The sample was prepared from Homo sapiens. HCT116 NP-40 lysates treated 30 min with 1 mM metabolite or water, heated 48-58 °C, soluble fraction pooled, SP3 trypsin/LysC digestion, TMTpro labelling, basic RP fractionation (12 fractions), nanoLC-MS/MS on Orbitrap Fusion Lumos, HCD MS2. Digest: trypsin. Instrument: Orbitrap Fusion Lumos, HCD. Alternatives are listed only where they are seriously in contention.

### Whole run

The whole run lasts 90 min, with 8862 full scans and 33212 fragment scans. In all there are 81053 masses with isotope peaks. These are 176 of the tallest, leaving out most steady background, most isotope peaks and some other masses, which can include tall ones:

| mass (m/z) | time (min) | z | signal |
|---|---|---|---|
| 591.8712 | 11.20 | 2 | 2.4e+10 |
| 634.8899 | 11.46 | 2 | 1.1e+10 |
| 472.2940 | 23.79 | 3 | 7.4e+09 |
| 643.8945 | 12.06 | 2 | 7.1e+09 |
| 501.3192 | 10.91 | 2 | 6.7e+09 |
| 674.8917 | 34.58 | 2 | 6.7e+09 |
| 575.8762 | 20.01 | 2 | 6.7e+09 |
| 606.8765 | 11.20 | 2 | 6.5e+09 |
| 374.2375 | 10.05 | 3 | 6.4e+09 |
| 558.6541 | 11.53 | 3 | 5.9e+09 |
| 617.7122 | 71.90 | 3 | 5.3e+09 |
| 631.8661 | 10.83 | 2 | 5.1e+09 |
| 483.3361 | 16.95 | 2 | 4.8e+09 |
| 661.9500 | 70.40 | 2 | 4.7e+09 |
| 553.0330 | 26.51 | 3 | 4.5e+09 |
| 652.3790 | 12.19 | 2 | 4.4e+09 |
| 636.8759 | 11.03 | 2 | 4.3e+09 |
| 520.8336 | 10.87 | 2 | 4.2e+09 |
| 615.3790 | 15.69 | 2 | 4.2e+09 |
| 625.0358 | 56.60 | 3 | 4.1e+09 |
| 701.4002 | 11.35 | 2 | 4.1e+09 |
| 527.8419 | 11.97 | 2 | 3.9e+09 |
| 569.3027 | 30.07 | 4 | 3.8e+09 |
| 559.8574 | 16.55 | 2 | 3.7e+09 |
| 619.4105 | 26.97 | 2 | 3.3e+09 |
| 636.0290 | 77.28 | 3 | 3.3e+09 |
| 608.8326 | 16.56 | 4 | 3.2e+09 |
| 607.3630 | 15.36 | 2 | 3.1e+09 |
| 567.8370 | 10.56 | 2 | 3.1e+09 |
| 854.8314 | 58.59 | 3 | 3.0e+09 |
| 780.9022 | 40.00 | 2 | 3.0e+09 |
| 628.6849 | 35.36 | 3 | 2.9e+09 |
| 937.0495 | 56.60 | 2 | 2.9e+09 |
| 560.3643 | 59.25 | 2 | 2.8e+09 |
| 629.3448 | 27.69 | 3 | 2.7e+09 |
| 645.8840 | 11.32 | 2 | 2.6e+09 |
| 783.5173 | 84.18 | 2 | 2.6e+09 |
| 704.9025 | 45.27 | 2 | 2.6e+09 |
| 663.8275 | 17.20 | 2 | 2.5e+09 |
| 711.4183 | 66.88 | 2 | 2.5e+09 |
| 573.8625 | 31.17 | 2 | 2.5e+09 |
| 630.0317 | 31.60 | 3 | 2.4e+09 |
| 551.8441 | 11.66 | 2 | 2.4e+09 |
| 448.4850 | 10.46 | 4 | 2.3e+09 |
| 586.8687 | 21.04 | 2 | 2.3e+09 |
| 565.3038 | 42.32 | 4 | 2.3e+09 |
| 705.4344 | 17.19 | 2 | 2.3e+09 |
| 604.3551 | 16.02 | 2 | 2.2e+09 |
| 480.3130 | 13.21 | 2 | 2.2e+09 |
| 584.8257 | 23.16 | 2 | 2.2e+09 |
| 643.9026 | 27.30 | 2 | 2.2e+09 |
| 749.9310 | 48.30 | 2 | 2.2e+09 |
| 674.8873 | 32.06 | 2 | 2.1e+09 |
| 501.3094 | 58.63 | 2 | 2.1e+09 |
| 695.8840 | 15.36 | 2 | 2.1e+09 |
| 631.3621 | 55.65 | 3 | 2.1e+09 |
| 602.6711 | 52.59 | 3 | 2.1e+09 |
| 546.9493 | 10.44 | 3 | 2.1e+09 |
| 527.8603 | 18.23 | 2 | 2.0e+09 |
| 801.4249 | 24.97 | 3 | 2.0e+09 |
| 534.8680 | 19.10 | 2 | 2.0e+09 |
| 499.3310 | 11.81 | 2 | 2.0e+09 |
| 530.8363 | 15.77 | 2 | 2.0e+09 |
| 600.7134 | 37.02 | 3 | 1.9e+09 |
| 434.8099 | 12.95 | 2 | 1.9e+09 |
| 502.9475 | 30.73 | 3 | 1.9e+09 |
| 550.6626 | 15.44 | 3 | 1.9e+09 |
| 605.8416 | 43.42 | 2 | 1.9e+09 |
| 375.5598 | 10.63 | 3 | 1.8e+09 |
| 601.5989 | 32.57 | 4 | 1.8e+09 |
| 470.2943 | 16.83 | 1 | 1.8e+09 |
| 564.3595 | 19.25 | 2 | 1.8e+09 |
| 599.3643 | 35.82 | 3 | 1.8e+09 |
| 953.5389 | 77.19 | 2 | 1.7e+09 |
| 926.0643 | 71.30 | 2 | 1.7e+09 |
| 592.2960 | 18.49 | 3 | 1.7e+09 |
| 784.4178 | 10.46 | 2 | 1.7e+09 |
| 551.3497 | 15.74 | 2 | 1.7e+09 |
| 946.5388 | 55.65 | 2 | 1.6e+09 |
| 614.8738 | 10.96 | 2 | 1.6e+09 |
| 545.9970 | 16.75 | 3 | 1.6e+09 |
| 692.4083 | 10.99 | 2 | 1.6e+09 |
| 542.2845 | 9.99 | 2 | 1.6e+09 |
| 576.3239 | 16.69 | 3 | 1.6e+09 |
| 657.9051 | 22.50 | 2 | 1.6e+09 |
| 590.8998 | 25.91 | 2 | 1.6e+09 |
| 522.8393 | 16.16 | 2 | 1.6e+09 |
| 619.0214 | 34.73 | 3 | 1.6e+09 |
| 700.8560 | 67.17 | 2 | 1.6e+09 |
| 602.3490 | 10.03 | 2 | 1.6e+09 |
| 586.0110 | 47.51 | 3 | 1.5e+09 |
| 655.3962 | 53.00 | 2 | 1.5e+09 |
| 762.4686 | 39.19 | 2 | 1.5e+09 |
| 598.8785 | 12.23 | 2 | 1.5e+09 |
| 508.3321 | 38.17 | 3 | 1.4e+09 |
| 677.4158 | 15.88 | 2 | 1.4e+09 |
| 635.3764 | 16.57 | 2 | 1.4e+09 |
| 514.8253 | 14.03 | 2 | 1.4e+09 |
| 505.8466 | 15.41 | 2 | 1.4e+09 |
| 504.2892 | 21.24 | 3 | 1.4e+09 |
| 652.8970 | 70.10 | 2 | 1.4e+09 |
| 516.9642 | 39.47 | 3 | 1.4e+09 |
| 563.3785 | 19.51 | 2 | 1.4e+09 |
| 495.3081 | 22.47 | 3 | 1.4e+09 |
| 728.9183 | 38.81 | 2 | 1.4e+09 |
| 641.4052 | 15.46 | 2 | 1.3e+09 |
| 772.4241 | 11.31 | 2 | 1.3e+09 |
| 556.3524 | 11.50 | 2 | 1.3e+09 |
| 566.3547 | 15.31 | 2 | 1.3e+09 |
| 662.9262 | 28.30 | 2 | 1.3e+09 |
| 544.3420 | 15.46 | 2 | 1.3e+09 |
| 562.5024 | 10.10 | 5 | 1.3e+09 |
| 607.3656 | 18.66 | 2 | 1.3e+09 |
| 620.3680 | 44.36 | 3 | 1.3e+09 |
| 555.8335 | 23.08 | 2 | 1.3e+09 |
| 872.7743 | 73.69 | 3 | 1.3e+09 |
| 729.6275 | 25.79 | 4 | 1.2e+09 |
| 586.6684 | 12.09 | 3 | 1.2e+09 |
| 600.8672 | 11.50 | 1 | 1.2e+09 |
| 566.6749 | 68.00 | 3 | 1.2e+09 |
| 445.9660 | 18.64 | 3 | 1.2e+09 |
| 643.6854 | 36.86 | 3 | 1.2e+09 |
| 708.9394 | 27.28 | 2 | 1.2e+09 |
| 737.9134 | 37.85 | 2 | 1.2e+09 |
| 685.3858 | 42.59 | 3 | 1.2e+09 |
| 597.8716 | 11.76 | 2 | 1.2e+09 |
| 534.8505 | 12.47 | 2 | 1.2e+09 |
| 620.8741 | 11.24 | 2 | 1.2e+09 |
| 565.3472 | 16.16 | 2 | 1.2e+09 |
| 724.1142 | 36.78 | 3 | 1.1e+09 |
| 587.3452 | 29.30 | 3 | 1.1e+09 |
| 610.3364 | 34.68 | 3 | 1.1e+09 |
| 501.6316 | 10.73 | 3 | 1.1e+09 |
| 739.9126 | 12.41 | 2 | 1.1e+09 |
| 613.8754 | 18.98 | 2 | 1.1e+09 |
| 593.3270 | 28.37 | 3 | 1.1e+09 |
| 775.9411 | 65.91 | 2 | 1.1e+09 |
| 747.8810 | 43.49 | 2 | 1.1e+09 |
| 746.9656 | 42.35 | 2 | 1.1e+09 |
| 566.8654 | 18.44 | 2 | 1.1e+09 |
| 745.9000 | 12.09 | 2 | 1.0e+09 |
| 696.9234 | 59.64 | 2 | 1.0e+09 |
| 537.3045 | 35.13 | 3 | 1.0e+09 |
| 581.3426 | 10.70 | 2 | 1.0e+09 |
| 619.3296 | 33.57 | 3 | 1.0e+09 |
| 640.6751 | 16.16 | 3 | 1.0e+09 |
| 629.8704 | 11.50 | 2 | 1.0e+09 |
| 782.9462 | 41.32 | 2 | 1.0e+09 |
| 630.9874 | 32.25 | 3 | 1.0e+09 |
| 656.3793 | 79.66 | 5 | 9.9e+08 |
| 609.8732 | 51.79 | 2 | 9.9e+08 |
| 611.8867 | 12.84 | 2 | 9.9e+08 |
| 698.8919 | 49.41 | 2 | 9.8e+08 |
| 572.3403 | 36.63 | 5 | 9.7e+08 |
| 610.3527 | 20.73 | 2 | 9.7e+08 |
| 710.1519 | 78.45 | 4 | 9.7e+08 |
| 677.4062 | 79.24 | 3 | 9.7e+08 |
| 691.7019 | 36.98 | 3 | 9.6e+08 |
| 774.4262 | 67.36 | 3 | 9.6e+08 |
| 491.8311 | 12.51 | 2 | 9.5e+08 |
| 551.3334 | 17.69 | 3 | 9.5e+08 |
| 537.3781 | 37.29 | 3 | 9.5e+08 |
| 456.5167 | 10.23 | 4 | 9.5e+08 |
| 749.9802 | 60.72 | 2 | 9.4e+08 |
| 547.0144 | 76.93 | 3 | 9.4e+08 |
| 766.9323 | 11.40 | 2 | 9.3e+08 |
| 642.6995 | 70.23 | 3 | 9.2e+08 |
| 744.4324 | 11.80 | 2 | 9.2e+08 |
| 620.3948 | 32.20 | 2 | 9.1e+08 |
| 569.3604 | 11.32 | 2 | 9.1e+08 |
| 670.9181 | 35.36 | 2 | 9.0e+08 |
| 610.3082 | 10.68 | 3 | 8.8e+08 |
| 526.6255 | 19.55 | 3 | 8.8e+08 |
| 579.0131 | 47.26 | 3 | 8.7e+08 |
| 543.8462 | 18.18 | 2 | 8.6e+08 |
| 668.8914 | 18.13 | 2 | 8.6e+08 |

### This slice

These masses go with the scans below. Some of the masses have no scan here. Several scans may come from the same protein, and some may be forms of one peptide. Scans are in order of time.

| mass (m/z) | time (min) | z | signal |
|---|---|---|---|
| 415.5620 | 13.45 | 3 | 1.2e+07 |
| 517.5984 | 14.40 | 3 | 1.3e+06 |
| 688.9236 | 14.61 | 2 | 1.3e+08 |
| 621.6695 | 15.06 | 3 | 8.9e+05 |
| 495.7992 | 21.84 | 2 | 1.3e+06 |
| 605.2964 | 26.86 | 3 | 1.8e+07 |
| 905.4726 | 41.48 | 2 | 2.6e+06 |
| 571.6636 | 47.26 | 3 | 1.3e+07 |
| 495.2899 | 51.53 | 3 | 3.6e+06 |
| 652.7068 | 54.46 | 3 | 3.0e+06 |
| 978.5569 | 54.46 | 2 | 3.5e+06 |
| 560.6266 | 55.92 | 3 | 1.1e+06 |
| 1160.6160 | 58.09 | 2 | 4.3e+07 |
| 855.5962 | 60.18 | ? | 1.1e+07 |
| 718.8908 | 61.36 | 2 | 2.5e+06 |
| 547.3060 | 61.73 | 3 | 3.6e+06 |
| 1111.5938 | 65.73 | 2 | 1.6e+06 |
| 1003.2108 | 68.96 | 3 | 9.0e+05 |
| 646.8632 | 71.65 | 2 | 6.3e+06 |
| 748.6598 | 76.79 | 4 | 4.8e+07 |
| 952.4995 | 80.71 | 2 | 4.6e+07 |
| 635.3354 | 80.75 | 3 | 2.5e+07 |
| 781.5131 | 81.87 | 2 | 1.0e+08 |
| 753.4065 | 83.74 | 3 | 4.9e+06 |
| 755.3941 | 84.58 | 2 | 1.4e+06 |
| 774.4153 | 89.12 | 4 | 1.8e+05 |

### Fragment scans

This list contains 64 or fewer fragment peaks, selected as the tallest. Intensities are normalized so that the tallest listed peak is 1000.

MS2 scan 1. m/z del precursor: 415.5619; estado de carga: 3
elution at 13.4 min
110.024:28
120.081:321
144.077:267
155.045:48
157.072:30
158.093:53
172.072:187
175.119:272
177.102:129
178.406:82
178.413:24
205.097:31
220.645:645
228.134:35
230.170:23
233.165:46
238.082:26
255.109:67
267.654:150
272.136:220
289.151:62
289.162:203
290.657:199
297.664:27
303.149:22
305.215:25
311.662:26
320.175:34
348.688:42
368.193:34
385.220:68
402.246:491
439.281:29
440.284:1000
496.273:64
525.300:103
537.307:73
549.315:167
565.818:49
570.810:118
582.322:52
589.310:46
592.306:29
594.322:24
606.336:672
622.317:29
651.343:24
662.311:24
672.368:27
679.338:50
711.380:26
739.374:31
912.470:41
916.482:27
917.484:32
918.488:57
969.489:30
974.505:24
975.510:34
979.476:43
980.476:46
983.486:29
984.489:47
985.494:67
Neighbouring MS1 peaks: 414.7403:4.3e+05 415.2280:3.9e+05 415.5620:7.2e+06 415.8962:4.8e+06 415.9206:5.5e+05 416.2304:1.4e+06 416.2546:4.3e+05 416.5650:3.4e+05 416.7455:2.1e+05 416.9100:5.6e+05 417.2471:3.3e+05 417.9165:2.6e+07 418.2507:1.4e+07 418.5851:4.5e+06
Explained peaks:
mz,ion
606.34,y5
402.25,y3
120.08,F immonium
175.12,y1
272.14,y2-NH3
289.16,y2
549.32,y4
385.22,y3-NH3
158.09,y1-NH3
679.34,b4-NH3
589.31,y5-NH3
622.32,b3-NH3
305.22,intact tag
Candidates: {"[+304.2071]-NGYGFINR": 0.99}

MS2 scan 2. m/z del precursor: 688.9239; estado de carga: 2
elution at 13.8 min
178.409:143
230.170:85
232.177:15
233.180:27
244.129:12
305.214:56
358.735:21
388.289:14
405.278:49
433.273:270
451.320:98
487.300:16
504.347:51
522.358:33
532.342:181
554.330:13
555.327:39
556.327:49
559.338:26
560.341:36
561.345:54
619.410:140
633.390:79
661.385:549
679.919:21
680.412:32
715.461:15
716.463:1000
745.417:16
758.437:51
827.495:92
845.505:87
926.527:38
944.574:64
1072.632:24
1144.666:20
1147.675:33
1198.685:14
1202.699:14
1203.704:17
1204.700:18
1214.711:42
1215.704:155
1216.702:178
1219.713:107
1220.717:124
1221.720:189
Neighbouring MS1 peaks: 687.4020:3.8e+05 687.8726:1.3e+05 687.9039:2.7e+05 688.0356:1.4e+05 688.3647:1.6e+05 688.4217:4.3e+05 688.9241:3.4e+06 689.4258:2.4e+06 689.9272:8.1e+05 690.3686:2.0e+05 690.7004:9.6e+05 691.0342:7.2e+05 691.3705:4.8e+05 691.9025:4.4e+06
Explained peaks:
mz,ion
716.46,y4
661.39,b3
433.27,b1
532.34,b2
619.41,y3
451.32,y1
827.50,y5-H2O
845.51,y5
633.39,a3
944.57,y6
305.21,intact tag
758.44,b4
504.35,a2
405.28,a1
926.53,b6
522.36,y2
680.41,precursor-NH3++
679.92,precursor-H2O++
358.74,y4++
Candidates: {"[+304.2071]-QVEPPAK[+304.2071]": 0.99}

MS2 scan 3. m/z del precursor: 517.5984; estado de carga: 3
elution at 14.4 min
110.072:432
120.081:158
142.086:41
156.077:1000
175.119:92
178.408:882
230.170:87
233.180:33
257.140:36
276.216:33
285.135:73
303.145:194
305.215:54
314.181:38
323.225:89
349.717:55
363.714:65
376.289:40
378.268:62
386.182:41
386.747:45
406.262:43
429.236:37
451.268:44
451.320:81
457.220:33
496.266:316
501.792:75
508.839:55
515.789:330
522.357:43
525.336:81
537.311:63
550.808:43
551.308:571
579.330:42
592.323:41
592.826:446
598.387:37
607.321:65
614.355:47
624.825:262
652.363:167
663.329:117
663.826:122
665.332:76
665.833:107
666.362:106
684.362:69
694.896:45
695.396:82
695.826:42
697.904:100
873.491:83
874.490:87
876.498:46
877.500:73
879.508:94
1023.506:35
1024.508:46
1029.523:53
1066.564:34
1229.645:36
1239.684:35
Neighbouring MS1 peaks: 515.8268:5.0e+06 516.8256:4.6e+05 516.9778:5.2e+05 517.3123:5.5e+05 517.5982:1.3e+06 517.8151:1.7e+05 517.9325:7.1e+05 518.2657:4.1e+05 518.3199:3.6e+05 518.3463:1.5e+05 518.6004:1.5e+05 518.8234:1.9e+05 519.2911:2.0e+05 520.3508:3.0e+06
Explained peaks: none
Candidates: no peptide assigned

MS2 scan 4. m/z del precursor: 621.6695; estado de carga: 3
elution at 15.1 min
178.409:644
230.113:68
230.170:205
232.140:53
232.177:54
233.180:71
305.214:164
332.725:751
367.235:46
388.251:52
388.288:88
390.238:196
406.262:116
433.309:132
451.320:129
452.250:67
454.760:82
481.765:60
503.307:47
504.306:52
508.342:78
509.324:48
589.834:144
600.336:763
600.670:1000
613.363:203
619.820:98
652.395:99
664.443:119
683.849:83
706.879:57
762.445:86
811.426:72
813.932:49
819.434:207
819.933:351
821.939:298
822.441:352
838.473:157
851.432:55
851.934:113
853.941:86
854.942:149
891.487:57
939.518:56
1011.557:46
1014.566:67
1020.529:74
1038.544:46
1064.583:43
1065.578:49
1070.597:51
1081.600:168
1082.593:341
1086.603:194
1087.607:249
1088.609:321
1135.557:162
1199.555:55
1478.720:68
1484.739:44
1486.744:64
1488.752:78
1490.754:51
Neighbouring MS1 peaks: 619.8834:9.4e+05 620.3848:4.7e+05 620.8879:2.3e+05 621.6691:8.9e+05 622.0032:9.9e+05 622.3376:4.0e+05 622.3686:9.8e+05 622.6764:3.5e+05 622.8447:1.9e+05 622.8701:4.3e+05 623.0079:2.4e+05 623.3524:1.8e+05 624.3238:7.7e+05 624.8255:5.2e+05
Explained peaks:
mz,ion
600.67,precursor-CH4SO+++ 13C
600.34,precursor-CH4SO+++
332.73,y3++
390.24,y4++
305.21,intact tag
1135.56,b7-CH4SO
433.31,y1-H2O
451.32,y1
664.44,y3
762.45,y4-NH3
454.76,y5++
1020.53,y6-NH3
452.25,b1
891.49,y5-NH3
1199.56,b7
Candidates: {"[+304.2071]-M[+15.9949]VQFEEN[+0.9840]GRK[+304.2071]": 0.99}

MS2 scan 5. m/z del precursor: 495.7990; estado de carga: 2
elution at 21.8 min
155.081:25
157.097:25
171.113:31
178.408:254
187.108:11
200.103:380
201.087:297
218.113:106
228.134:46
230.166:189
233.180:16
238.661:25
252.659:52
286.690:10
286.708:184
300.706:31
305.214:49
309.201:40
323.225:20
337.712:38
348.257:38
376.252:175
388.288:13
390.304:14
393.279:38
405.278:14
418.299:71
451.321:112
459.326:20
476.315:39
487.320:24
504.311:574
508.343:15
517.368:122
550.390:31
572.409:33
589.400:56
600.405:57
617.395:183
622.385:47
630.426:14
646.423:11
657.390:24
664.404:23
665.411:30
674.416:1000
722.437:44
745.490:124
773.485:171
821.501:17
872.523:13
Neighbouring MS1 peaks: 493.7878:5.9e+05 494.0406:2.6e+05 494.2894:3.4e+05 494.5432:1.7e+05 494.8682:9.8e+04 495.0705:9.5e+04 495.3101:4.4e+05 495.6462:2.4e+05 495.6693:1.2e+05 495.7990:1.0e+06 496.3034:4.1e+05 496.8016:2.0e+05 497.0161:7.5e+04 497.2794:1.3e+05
Explained peaks:
mz,ion
674.42,b4
504.31,b2
200.10,y2-H2O
201.09,y2-NH3
617.40,b3
376.25,b1
773.49,b5
745.49,a5
218.11,y2
589.40,a3
305.21,intact tag
228.13,int VQ
476.32,a2
348.26,a1
171.11,int LG
157.10,int GV
657.39,b4-NH3
646.42,a4
Candidates: {"[+304.2071]-AQLGVQA": 0.95}

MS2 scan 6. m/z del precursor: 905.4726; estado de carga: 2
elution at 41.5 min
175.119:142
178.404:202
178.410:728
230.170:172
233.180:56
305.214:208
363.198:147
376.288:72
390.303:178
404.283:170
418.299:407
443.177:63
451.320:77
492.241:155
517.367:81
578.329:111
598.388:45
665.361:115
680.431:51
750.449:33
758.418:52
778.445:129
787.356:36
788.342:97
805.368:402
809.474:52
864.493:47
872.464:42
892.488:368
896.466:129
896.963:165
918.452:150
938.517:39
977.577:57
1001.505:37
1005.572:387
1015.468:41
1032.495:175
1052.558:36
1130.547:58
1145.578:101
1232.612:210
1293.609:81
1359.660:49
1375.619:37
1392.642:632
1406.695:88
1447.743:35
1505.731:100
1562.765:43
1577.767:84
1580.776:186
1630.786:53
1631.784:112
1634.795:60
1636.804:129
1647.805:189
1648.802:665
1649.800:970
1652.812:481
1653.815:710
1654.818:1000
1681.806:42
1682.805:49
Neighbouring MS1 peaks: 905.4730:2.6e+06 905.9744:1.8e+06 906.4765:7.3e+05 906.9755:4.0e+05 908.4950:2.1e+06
Explained peaks:
mz,ion
1392.64,y12
418.30,b1
805.37,y7
1005.57,b6
892.49,b5
1232.61,y11
305.21,intact tag
390.30,a1
1032.50,y9
896.96,precursor-NH3++
492.24,y4
918.45,y8
363.20,y3
175.12,y1
896.47,precursor-H2O++
778.45,b4
665.36,b3
578.33,b2
1145.58,y10
788.34,y7-NH3
443.18,int PSEE
977.58,a6
864.49,a5
1015.47,y9-NH3
1375.62,y12-NH3
787.36,y7-H2O
1447.74,b10
750.45,a4
Candidates: {"[+304.2071]-IC[+57.0215]SLNLPSEESTR": 0.99}

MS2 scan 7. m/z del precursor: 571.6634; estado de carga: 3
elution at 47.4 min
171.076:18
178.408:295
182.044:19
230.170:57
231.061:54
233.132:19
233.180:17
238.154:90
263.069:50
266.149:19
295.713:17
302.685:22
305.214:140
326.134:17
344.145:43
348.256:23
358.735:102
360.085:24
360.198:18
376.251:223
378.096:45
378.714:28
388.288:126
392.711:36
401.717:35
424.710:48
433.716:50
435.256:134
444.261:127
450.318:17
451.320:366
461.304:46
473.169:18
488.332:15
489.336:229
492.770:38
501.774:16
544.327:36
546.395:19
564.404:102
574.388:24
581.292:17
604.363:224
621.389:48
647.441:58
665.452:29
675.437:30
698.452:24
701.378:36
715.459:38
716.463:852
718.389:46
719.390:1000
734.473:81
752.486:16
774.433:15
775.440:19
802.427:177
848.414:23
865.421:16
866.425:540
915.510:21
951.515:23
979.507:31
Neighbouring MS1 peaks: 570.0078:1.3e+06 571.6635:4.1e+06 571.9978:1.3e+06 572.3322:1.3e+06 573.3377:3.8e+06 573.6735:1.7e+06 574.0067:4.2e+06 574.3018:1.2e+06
Explained peaks:
mz,ion
719.39,b4
716.46,y4-H2O
866.43,b5
451.32,y1
489.34,b2
604.36,b3
376.25,b1
802.43,b5-CH4SO
305.21,intact tag
564.40,y2
358.74,y4-H2O++
734.47,y4
647.44,y3-H2O
231.06,int DD
263.07,int DM[+15.9949]
378.10,int DDM[+15.9949]
344.15,int LDD
701.38,b4-H2O
979.51,b6
665.45,y3
951.52,a6
348.26,a1
848.41,b5-H2O
915.51,b6-CH4SO
546.40,y2-H2O
171.08,int S[-18.0106]T
Candidates: {"[+304.2071]-ALDDM[+15.9949]IS[-18.0106]TLK[+304.2071]": 0.50, "[+304.2071]-ALDDM[+15.9949]IST[-18.0106]LK[+304.2071]": 0.40}

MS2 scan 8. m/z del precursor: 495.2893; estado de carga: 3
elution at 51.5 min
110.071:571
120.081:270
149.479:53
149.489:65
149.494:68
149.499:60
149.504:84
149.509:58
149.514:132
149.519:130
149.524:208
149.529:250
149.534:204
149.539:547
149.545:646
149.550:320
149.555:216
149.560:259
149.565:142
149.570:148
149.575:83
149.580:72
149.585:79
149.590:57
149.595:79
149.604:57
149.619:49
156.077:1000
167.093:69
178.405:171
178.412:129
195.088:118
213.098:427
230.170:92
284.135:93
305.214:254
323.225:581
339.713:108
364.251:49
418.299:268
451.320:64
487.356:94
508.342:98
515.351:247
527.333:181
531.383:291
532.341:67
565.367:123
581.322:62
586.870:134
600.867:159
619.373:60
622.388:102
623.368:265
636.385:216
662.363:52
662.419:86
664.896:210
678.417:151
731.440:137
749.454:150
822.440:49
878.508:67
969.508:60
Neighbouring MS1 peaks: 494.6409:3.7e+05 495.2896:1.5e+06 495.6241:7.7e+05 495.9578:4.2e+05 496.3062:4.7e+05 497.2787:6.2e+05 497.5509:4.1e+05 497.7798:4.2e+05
Explained peaks: none
Candidates: no reliable match

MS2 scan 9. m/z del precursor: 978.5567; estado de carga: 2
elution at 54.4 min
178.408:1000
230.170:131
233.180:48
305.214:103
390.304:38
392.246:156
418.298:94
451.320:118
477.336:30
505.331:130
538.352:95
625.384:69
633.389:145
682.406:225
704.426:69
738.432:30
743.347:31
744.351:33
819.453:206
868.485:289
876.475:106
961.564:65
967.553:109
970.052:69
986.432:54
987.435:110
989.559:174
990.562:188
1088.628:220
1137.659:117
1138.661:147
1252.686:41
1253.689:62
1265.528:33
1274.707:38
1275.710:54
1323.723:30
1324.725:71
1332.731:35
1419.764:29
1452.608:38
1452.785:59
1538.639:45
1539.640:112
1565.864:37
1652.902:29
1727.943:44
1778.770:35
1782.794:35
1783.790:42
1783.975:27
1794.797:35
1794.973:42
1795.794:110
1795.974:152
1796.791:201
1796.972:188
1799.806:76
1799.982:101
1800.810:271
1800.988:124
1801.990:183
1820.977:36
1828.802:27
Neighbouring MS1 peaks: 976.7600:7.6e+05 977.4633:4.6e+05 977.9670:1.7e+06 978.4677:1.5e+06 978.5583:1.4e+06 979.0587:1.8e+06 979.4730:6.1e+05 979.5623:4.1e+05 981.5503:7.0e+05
Explained peaks:
mz,ion
868.49,y5
682.41,y4
1088.63,b8
819.45,b5
990.56,b7 13C
989.56,b7
392.25,b1
1138.66,y8 13C
633.39,b3
505.33,b2
451.32,y1
1137.66,y8
967.55,y6
876.48,b6
305.21,intact tag
538.35,y2
625.38,y3
970.05,precursor-NH3++
704.43,b4
961.56,a7
1253.69,y9 13C
1275.71,b9 13C
1252.69,y9
1274.71,b9
477.34,a2
1323.72,y10
Candidates: {"[+304.2071]-SIQADGLVWGSSK[+304.2071]": 0.99}

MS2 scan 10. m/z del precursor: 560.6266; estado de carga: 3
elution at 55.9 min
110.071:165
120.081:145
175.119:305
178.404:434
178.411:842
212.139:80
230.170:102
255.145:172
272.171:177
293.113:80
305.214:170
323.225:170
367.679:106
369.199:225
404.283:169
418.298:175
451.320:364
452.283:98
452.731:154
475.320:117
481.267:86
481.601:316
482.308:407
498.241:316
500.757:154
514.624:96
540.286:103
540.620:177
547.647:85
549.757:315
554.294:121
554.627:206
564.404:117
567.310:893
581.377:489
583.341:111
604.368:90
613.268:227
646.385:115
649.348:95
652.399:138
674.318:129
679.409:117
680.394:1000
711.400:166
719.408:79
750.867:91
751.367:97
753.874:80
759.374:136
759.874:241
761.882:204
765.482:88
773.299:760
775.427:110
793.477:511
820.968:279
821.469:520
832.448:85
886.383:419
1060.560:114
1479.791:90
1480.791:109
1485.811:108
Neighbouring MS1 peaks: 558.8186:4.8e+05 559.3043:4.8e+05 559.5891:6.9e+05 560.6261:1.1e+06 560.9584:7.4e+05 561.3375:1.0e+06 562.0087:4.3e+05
Explained peaks:
mz,ion
680.39,b3
567.31,b2
773.30,y6
793.48,b4
886.38,y7
498.24,y4
175.12,y1
613.27,y5
369.20,y3
305.21,intact tag
110.07,H immonium
120.08,F immonium
652.40,a3
452.28,b1
765.48,a4
Candidates: {"[+304.2071]-FDLLIC[+57.0215]DEGHR picked at isotope +1": 0.99}

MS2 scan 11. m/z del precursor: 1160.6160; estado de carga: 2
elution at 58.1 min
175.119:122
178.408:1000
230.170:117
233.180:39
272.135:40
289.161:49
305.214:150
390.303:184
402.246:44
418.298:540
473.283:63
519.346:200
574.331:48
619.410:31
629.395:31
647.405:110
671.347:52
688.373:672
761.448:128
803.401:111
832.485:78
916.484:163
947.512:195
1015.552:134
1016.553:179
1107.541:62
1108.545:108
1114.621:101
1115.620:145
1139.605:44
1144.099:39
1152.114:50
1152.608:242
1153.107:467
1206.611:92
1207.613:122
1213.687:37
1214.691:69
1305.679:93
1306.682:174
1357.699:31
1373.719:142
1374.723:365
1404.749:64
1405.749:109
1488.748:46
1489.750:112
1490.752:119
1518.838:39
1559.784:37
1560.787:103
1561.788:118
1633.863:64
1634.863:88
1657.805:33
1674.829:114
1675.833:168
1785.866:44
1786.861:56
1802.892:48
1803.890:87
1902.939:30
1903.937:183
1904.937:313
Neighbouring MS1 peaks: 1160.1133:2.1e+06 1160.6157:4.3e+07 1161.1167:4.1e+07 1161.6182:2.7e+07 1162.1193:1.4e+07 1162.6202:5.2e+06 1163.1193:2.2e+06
Explained peaks:
mz,ion
688.37,y6
418.30,b1
519.35,b2
947.51,b6
390.30,a1
916.48,y8
305.21,intact tag
1373.72,y12
1015.55,y9
761.45,b4
175.12,y1
1207.61,b8 13C
803.40,y7
647.41,b3
1114.62,y10
1305.68,b9
1206.61,b8
832.49,b5
1404.75,b10
473.28,y4
1107.54,b7
671.35,y6-NH3
289.16,y2
574.33,y5
1488.75,y13
402.25,y3
272.14,y2-NH3
1559.78,y14
1213.69,y11
619.41,a3
629.40,b3-H2O
1902.94,y17
Candidates: {"[+304.2071]-LTQNADC[+57.0215]VVVLDNTALNR": 0.99}

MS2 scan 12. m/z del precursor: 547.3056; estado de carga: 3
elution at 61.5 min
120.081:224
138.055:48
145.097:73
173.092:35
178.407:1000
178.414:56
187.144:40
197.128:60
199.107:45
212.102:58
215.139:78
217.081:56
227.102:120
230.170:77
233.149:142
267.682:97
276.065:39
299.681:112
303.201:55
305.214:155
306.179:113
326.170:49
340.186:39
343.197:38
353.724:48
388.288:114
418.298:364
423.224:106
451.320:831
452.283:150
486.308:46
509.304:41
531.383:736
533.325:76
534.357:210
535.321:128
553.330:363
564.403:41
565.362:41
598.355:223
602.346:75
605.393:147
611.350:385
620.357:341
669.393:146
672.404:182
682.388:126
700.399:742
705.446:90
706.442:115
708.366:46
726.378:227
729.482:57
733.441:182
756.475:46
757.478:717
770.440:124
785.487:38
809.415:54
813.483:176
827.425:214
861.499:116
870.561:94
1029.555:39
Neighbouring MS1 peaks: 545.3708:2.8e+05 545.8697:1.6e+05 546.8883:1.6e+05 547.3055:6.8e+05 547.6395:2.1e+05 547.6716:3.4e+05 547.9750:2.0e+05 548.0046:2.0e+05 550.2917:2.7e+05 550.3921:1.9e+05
Explained peaks:
mz,ion
451.32,y1
700.40,b3
611.35,y2
553.33,b2
726.38,y3
120.08,F immonium
827.43,y4
672.40,a3
813.48,b4
305.21,intact tag
452.28,b1
535.32,b2-H2O
682.39,b3-H2O
306.18,y2++
809.42,y4-H2O
708.37,y3-H2O
1029.56,b6
785.49,a4
Candidates: {"[+304.2071]-FTFITDC[+57.0215]K[+304.2071]": 0.99}

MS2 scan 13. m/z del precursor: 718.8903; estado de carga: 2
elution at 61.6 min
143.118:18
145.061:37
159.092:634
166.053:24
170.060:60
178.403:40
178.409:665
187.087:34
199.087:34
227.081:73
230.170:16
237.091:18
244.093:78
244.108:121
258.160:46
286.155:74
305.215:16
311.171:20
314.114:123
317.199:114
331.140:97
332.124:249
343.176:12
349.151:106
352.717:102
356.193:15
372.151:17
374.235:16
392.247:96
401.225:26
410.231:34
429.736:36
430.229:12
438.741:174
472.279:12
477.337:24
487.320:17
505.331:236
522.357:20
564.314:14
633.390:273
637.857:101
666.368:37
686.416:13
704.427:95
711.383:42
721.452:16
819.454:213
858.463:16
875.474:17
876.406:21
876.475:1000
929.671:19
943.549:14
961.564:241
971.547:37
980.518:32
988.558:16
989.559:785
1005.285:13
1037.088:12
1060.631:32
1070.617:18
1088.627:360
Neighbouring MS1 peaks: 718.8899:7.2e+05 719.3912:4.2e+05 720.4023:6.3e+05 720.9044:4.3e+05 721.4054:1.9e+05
Against scan 9, this peptide measures about 519.33 Da lighter. The peaks in common include scan 9's b1, b2, b3, b4, b5, b6, b7 and b8. Shifted by that mass: scan 9's y5 to 349.15 (y3 here).
Explained peaks:
mz,ion
876.48,b6
989.56,b7
159.09,W immonium
1088.63,b8
633.39,b3
961.56,a7
505.33,b2
819.45,b5
244.11,int WG
349.15,y3
331.14,y3-H2O
392.25,b1
704.43,b4
244.09,int ADG
286.16,int VW
258.16,int VW-CO
145.06,y2-H2O
971.55,b7-H2O
1060.63,a8
477.34,a2
1070.62,b8-H2O
487.32,b2-H2O
372.15,int QADG
305.22,intact tag
858.46,b6-H2O
686.42,b4-H2O
343.18,int VWG
Candidates: {"[+304.2071]-SIQADGLVWGS": 0.99}

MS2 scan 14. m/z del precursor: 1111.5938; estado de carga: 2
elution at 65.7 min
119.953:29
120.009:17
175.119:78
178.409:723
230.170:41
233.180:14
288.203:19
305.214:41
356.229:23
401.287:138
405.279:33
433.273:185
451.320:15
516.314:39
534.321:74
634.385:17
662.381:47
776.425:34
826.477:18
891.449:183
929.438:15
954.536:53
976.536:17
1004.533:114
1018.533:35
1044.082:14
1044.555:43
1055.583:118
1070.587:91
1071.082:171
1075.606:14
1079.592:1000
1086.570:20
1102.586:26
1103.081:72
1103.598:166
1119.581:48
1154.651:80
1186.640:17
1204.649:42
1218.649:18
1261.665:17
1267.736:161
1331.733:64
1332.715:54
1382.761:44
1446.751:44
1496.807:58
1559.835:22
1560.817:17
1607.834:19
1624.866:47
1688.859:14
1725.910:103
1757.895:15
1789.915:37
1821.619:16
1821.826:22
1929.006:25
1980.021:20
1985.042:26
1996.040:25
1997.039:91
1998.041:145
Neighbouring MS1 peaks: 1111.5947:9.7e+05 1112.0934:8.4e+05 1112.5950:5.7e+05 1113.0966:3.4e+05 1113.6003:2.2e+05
Explained peaks:
mz,ion
1079.59,precursor-CH4SO++
433.27,b1
891.45,b5
1103.60,b7
1267.74,y12-CH4SO
401.29,y3
1055.58,y10-CH4SO
1004.53,b6
1725.91,y16-CH4SO
1154.65,y11-CH4SO
175.12,y1
534.32,b2
1103.08,precursor-NH3++
1331.73,y12
1496.81,y14-CH4SO
1332.72,b10
954.54,y9-CH4SO
1119.58,y10
1624.87,y15-CH4SO
662.38,b3
1446.75,b11
1382.76,y13-CH4SO
1204.65,b8
305.21,intact tag
516.31,y4
1789.92,y16
1018.53,y9
776.43,b4
405.28,a1
1102.59,precursor-H2O++
1559.84,b12
1086.57,b7-NH3
288.20,y2
826.48,y7-CH4SO
1218.65,y11
1560.82,y14
1261.67,b9
976.54,a6
1186.64,b8-H2O
634.39,a3
1757.90,b14-CH4SO
1075.61,a7
1688.86,y15
Candidates: {"[+304.2071]-QTQNDLVTGANLM[+15.9949]DIIR": 0.99}

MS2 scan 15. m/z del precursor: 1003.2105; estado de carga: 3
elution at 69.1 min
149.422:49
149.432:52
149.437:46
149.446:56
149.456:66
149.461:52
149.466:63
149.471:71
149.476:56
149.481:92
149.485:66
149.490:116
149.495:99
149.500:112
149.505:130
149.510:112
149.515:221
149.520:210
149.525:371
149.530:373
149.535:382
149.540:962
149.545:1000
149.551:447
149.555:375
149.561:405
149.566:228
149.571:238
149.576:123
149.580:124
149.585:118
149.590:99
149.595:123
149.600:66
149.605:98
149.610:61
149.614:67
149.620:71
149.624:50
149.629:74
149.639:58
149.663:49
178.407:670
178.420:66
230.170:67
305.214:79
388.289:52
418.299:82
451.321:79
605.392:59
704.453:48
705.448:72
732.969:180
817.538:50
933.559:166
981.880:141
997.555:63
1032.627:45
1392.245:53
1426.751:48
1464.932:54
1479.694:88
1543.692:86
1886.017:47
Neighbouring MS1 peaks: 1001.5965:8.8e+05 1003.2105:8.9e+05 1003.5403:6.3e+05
Explained peaks:
mz,ion
732.97,b8++
933.56,b6
981.88,precursor-CH4SO+++
1479.69,y10-CH4SO
1543.69,y10
451.32,y1
305.21,intact tag
705.45,b4
997.56,b12++
605.39,y3-CH4SO
1464.93,b8
1032.63,b7
Candidates: {"[+304.2071]-SSILLDVK[+304.2071]PW[+15.9949]DDETDM[+15.9949]AK[+304.2071]": 0.30, "[+304.2071]-SSILLDVK[+304.2071]P[+15.9949]WDDETDM[+15.9949]AK[+304.2071]": 0.05, "something else": 0.65}

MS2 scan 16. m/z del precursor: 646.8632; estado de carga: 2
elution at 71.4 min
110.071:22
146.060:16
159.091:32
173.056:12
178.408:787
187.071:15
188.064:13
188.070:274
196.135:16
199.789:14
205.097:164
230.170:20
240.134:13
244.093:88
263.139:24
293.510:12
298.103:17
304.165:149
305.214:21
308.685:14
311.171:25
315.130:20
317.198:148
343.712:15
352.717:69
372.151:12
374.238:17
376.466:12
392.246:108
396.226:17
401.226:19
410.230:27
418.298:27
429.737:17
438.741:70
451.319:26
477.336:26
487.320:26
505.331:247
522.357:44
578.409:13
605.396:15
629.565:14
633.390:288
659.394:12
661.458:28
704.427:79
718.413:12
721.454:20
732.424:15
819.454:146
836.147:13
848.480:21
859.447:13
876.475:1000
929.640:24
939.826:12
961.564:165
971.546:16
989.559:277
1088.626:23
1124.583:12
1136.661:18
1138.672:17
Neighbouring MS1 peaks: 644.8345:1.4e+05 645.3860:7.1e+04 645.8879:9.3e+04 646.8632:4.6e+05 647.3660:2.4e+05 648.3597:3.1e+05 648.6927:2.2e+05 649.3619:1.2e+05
Against scan 13, the neutral mass is about 144.05 Da lighter. Shared peaks include scan 13's b1, b2, b3, b4, b5, b6, b7 and b8. Shifted by that mass: scan 13's y3 to 205.10 (y1 here).
Explained peaks:
mz,ion
876.48,b6
633.39,b3
989.56,b7
505.33,b2
961.56,a7
205.10,y1
304.17,y2
819.45,b5
392.25,b1
244.09,int ADG
704.43,b4
159.09,W immonium
487.32,b2-H2O
477.34,a2
1088.63,b8
848.48,a6
305.21,intact tag
315.13,int QAD
971.55,b7-H2O
187.07,int AD
605.40,a3
859.45,b6-NH3
173.06,int DG
372.15,int QADG
Candidates: {"[+304.2071]-SIQADGLVW": 0.99}

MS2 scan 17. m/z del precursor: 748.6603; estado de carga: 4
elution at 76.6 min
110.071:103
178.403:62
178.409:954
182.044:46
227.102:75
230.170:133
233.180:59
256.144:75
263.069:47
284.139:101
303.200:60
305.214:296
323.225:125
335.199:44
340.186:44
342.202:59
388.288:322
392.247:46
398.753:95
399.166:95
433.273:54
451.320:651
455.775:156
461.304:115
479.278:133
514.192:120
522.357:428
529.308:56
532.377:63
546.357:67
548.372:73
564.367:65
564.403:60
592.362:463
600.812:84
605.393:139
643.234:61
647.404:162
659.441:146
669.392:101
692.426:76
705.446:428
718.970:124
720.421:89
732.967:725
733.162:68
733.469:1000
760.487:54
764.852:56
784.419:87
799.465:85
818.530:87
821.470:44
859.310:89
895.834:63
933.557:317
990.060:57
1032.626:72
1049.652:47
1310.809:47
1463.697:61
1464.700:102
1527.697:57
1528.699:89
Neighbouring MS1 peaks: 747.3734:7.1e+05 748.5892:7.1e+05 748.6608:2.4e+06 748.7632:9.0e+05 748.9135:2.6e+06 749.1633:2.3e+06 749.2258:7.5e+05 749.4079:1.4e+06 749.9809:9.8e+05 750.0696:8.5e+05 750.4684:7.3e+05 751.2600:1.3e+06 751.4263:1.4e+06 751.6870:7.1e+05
Explained peaks:
mz,ion
733.47,b8++ 13C
732.97,b8++
451.32,y1
592.36,b3
522.36,y2
705.45,b4
933.56,b6
305.21,intact tag
647.40,int DVK[+304.2071]
605.39,y3-CH4SO
479.28,b2
514.19,int PWDD
1464.70,y10-CH4SO 13C
669.39,y3
399.17,int PWD
720.42,y4-CH4SO
1528.70,y10 13C
784.42,y4
818.53,b5
1032.63,b7
564.37,a3
643.23,int PWDDE
1463.70,y10-CH4SO
303.20,y3-CH4SO++
342.20,int LLD
1527.70,y10
760.49,int LDVK[+304.2071]
392.25,b1
335.20,y3++
821.47,y5-CH4SO
Candidates: {"[+304.2071]-SSILLDVK[+304.2071]PWDDETDM[+15.9949]AK[+304.2071]": 0.99}

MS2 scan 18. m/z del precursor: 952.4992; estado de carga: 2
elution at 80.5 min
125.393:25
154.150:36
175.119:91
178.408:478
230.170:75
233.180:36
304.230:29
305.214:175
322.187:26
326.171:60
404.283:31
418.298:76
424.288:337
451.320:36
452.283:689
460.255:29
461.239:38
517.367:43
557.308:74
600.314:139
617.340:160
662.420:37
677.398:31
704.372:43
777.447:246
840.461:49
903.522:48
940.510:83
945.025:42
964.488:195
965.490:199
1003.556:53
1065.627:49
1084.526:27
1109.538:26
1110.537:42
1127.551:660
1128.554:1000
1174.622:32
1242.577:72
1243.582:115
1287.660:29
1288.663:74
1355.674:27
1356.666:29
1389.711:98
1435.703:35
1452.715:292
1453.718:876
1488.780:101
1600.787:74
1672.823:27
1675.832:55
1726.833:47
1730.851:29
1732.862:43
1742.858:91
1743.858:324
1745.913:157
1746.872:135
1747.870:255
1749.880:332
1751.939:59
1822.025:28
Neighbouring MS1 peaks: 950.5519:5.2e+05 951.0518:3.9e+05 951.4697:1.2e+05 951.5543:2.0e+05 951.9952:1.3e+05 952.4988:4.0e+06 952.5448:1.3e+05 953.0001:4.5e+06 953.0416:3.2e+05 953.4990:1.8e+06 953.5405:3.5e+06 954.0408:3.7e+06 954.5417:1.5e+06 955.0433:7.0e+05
Explained peaks:
mz,ion
452.28,b1
1127.55,y9
424.29,a1
1452.72,y12
777.45,b4
965.49,y8 13C
964.49,y8
305.21,intact tag
617.34,y5
600.31,y5-NH3
175.12,y1
940.51,b5
1242.58,y10
326.17,int PID
704.37,y6
662.42,b3
1287.66,b8
1356.67,y11 13C
1355.67,y11
322.19,y2
1109.54,y9-H2O
Candidates: {"[+304.2071]-FPIDYPYSPPTFR": 0.99}

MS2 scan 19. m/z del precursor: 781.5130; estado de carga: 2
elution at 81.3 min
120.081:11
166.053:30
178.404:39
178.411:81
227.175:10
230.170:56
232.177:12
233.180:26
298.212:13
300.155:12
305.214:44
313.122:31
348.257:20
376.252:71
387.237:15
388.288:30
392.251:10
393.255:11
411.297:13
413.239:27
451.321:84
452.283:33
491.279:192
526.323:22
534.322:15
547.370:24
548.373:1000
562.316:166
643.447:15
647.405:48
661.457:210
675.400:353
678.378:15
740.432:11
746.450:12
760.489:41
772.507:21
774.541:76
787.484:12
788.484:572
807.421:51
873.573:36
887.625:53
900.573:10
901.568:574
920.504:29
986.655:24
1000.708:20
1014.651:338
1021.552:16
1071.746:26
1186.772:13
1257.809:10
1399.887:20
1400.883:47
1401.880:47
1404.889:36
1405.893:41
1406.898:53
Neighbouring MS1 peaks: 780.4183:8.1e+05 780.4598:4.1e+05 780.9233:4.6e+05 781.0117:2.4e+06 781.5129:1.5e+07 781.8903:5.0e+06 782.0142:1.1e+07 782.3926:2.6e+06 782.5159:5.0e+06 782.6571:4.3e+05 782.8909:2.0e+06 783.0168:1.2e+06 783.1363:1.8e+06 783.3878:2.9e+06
Explained peaks:
mz,ion
548.37,y2
901.57,b6
788.48,b5
675.40,b4
1014.65,b7
661.46,y3
491.28,b2
562.32,b3
451.32,y1
774.54,y4
376.25,b1
887.63,y5
647.41,a4
305.21,intact tag
760.49,a5
873.57,a6
413.24,int DALL
1071.75,y7
986.66,a7
772.51,precursor-H2O++
348.26,a1
1000.71,y6
534.32,a3
643.45,y3-H2O
298.21,int ALL
1186.77,y8
411.30,int ALLI
300.16,int DAL
227.18,int LL
Candidates: {"[+304.2071]-ADALLIIPK[+304.2071]": 0.99}

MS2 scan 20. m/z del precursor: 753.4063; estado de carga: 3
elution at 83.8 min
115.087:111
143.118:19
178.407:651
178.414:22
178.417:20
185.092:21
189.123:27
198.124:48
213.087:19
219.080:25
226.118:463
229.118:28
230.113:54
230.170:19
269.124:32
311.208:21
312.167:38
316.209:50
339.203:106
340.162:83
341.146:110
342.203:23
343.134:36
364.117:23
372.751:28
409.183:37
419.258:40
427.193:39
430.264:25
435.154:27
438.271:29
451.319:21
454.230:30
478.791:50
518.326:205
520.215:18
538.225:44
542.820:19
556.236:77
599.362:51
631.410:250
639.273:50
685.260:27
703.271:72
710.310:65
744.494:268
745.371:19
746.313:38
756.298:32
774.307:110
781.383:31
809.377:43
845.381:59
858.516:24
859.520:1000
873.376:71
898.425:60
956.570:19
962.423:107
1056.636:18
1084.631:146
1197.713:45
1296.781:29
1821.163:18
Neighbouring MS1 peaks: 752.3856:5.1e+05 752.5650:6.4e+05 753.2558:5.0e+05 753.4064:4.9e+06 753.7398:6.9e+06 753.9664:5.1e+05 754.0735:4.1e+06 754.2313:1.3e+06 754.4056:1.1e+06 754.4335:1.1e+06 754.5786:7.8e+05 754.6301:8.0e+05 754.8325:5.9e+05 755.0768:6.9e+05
Explained peaks:
mz,ion
859.52,b5
744.49,b4
631.41,b3
518.33,b2
1084.63,b7
341.15,int DPQ
962.42,y11
339.20,int PQL
340.16,int PGGGA
898.43,y11-CH4SO
1197.71,b8
419.26,b1
427.19,int PGGGAS
269.12,int PGGG
454.23,int LDPQ
438.27,int PQLV
1296.78,b9
435.15,int ASEM[+15.9949]
189.12,y2
342.20,int LLD
364.12,int SEM[+15.9949]
956.57,b6
1056.64,a7
Candidates: {"[+304.2071]-NVLLDPQLVPGGGASEM[+15.9949]AVA": 0.65, "[+304.2071]-NVLLDPQLVP[+15.9949]GGGASEMAVA": 0.35}

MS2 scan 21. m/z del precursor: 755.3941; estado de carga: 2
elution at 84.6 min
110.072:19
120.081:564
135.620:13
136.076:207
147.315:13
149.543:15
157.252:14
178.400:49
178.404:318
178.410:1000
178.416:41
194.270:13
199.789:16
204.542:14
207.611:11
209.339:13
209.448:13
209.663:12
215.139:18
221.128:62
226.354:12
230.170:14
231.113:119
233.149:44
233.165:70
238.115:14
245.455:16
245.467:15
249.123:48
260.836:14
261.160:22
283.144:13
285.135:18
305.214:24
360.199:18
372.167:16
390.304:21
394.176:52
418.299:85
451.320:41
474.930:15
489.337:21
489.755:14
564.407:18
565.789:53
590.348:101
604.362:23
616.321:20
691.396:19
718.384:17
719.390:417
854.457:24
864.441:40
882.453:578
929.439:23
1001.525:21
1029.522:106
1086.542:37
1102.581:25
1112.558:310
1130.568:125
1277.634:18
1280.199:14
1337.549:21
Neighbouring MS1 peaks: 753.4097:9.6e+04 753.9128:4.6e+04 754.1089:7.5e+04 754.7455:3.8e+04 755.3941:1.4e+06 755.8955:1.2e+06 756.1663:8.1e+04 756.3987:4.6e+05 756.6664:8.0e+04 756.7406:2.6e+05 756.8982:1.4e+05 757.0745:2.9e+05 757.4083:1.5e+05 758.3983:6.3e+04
Explained peaks:
mz,ion
882.45,b5
120.08,F immonium
719.39,b4
1112.56,b7-H2O
136.08,Y immonium
1130.57,b7
231.11,int FT-H2O
1029.52,b6
590.35,b3
418.30,b1
233.17,int FI-CO
221.13,int FT-CO
249.12,int FT
233.15,y2
864.44,b5-H2O
1102.58,a7
305.21,intact tag
854.46,a5
261.16,int FI
390.30,a1
1001.53,a6
691.40,a4
1277.63,b8
215.14,y2-H2O
Candidates: {"[+304.2071]-IGDEYFTFIT": 0.99}

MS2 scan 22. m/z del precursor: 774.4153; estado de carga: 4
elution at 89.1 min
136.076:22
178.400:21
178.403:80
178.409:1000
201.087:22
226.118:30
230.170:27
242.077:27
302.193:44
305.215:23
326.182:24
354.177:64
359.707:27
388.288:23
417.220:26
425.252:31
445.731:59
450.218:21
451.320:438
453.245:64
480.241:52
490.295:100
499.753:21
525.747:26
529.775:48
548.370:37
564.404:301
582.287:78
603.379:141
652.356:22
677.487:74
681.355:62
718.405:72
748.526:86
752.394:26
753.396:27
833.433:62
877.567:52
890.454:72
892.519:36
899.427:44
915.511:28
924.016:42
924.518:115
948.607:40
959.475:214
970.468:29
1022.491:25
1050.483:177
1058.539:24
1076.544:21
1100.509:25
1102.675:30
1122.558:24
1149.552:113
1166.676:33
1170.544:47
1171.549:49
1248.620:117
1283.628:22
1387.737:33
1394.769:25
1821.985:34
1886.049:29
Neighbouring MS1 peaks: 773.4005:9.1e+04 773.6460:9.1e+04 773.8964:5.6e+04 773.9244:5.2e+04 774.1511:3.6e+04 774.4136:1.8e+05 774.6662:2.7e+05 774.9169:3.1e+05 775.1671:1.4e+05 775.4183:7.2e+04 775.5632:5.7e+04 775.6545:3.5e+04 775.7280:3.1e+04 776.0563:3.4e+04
Explained peaks:
mz,ion
451.32,y1
564.40,y2
1050.48,b7
603.38,b3
1248.62,b9
1149.55,b8
490.30,b2
748.53,y4
677.49,y3
718.41,b4
890.45,b6
453.25,int PGAGAV
354.18,int PGAGA
833.43,b5
877.57,y5
924.02,y16++
948.61,y6
1166.68,y8
1102.68,y8-CH4SO
226.12,int PGA
915.51,y16-NH3++
1022.49,a7
305.22,intact tag
201.09,int AE
Candidates: {"[+304.2071]-NAIDDGC[+57.0215]VVPGAGAVEVAM[+15.9949]AEALIK[+304.2071]": 0.99}

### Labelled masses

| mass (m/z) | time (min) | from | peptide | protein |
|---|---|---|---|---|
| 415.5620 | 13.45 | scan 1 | [+304.2071]-NGYGFINR | YBX1 (or a close relative) |
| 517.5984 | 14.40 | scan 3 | unassigned | - |
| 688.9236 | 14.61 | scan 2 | [+304.2071]-QVEPPAK[+304.2071] | EEF1D |
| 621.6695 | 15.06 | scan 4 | [+304.2071]-M[+15.9949]VQFEEN[+0.9840]GRK[+304.2071] | CCT3 |
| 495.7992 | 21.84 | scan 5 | [+304.2071]-AQLGVQA | CCT6A |
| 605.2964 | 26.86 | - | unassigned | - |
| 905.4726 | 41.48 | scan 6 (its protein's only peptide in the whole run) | [+304.2071]-IC[+57.0215]SLNLPSEESTR | RAD54B (rests on one peptide) |
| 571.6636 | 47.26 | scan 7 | [+304.2071]-ALDDM[+15.9949]IS[-18.0106]TLK[+304.2071] (site uncertain) | CCT3 |
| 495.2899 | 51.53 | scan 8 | unassigned | - |
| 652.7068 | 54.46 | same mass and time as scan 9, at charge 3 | [+304.2071]-SIQADGLVWGSSK[+304.2071] | EEF1B2 |
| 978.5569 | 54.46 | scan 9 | [+304.2071]-SIQADGLVWGSSK[+304.2071] | EEF1B2 |
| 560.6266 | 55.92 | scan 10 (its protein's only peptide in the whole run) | [+304.2071]-FDLLIC[+57.0215]DEGHR picked at isotope +1 | RAD54B (rests on one peptide) |
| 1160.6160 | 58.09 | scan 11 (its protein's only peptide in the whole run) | [+304.2071]-LTQNADC[+57.0215]VVVLDNTALNR | TUBG2 (or a close relative) (rests on one peptide) |
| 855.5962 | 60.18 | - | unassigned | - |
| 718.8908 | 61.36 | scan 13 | [+304.2071]-SIQADGLVWGS | EEF1B2 |
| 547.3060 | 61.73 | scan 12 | [+304.2071]-FTFITDC[+57.0215]K[+304.2071] | CCT3 |
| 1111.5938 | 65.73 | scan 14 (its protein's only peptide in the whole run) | [+304.2071]-QTQNDLVTGANLM[+15.9949]DIIR | DDX59 (rests on one peptide) |
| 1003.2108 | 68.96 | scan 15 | [+304.2071]-SSILLDVK[+304.2071]PW[+15.9949]DDETDM[+15.9949]AK[+304.2071] (only a guess) | EEF1B2, if the peptide is right |
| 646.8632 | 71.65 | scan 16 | [+304.2071]-SIQADGLVW | EEF1B2 |
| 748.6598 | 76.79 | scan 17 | [+304.2071]-SSILLDVK[+304.2071]PWDDETDM[+15.9949]AK[+304.2071] | EEF1B2 |
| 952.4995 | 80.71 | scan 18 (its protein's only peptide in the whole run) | [+304.2071]-FPIDYPYSPPTFR | UBE2R2 (rests on one peptide) |
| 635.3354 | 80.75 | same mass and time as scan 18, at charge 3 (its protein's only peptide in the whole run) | [+304.2071]-FPIDYPYSPPTFR | UBE2R2 (rests on one peptide) |
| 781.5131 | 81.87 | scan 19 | [+304.2071]-ADALLIIPK[+304.2071] | CCT6A (or a close relative) |
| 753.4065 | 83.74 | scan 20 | [+304.2071]-NVLLDPQLVPGGGASEM[+15.9949]AVA (site uncertain) | CCT3 |
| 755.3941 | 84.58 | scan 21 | [+304.2071]-IGDEYFTFIT | CCT3 |
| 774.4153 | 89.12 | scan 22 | [+304.2071]-NAIDDGC[+57.0215]VVPGAGAVEVAM[+15.9949]AEALIK[+304.2071] | CCT6A |

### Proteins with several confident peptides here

- Scans 4, 7, 12, 20 and 21: 5 peptides of T-complex protein 1 subunit gamma (CCT3, P49368). These scans cover residues 129-138, 182-191, 355-367 and 400-419 of its 545 residues.
- Scans 5, 19 and 22: 3 peptides of T-complex protein 1 subunit zeta (CCT6A, P40227). These scans cover residues 400-424, 433-439 and 441-449 of its 531 residues. 1 of the peptides could also come from a close relative.
- Scans 6 and 10: 2 peptides of DNA repair and recombination protein RAD54B (RAD54B, Q9Y620). These scans cover residues 62-74 and 425-435 of its 910 residues.
- Scans 9, 13, 16 and 17: 4 peptides of Elongation factor 1-beta (EEF1B2, P24534). These scans cover residues 140-157 and 164-176 of its 225 residues. Scan 15 may belong here too.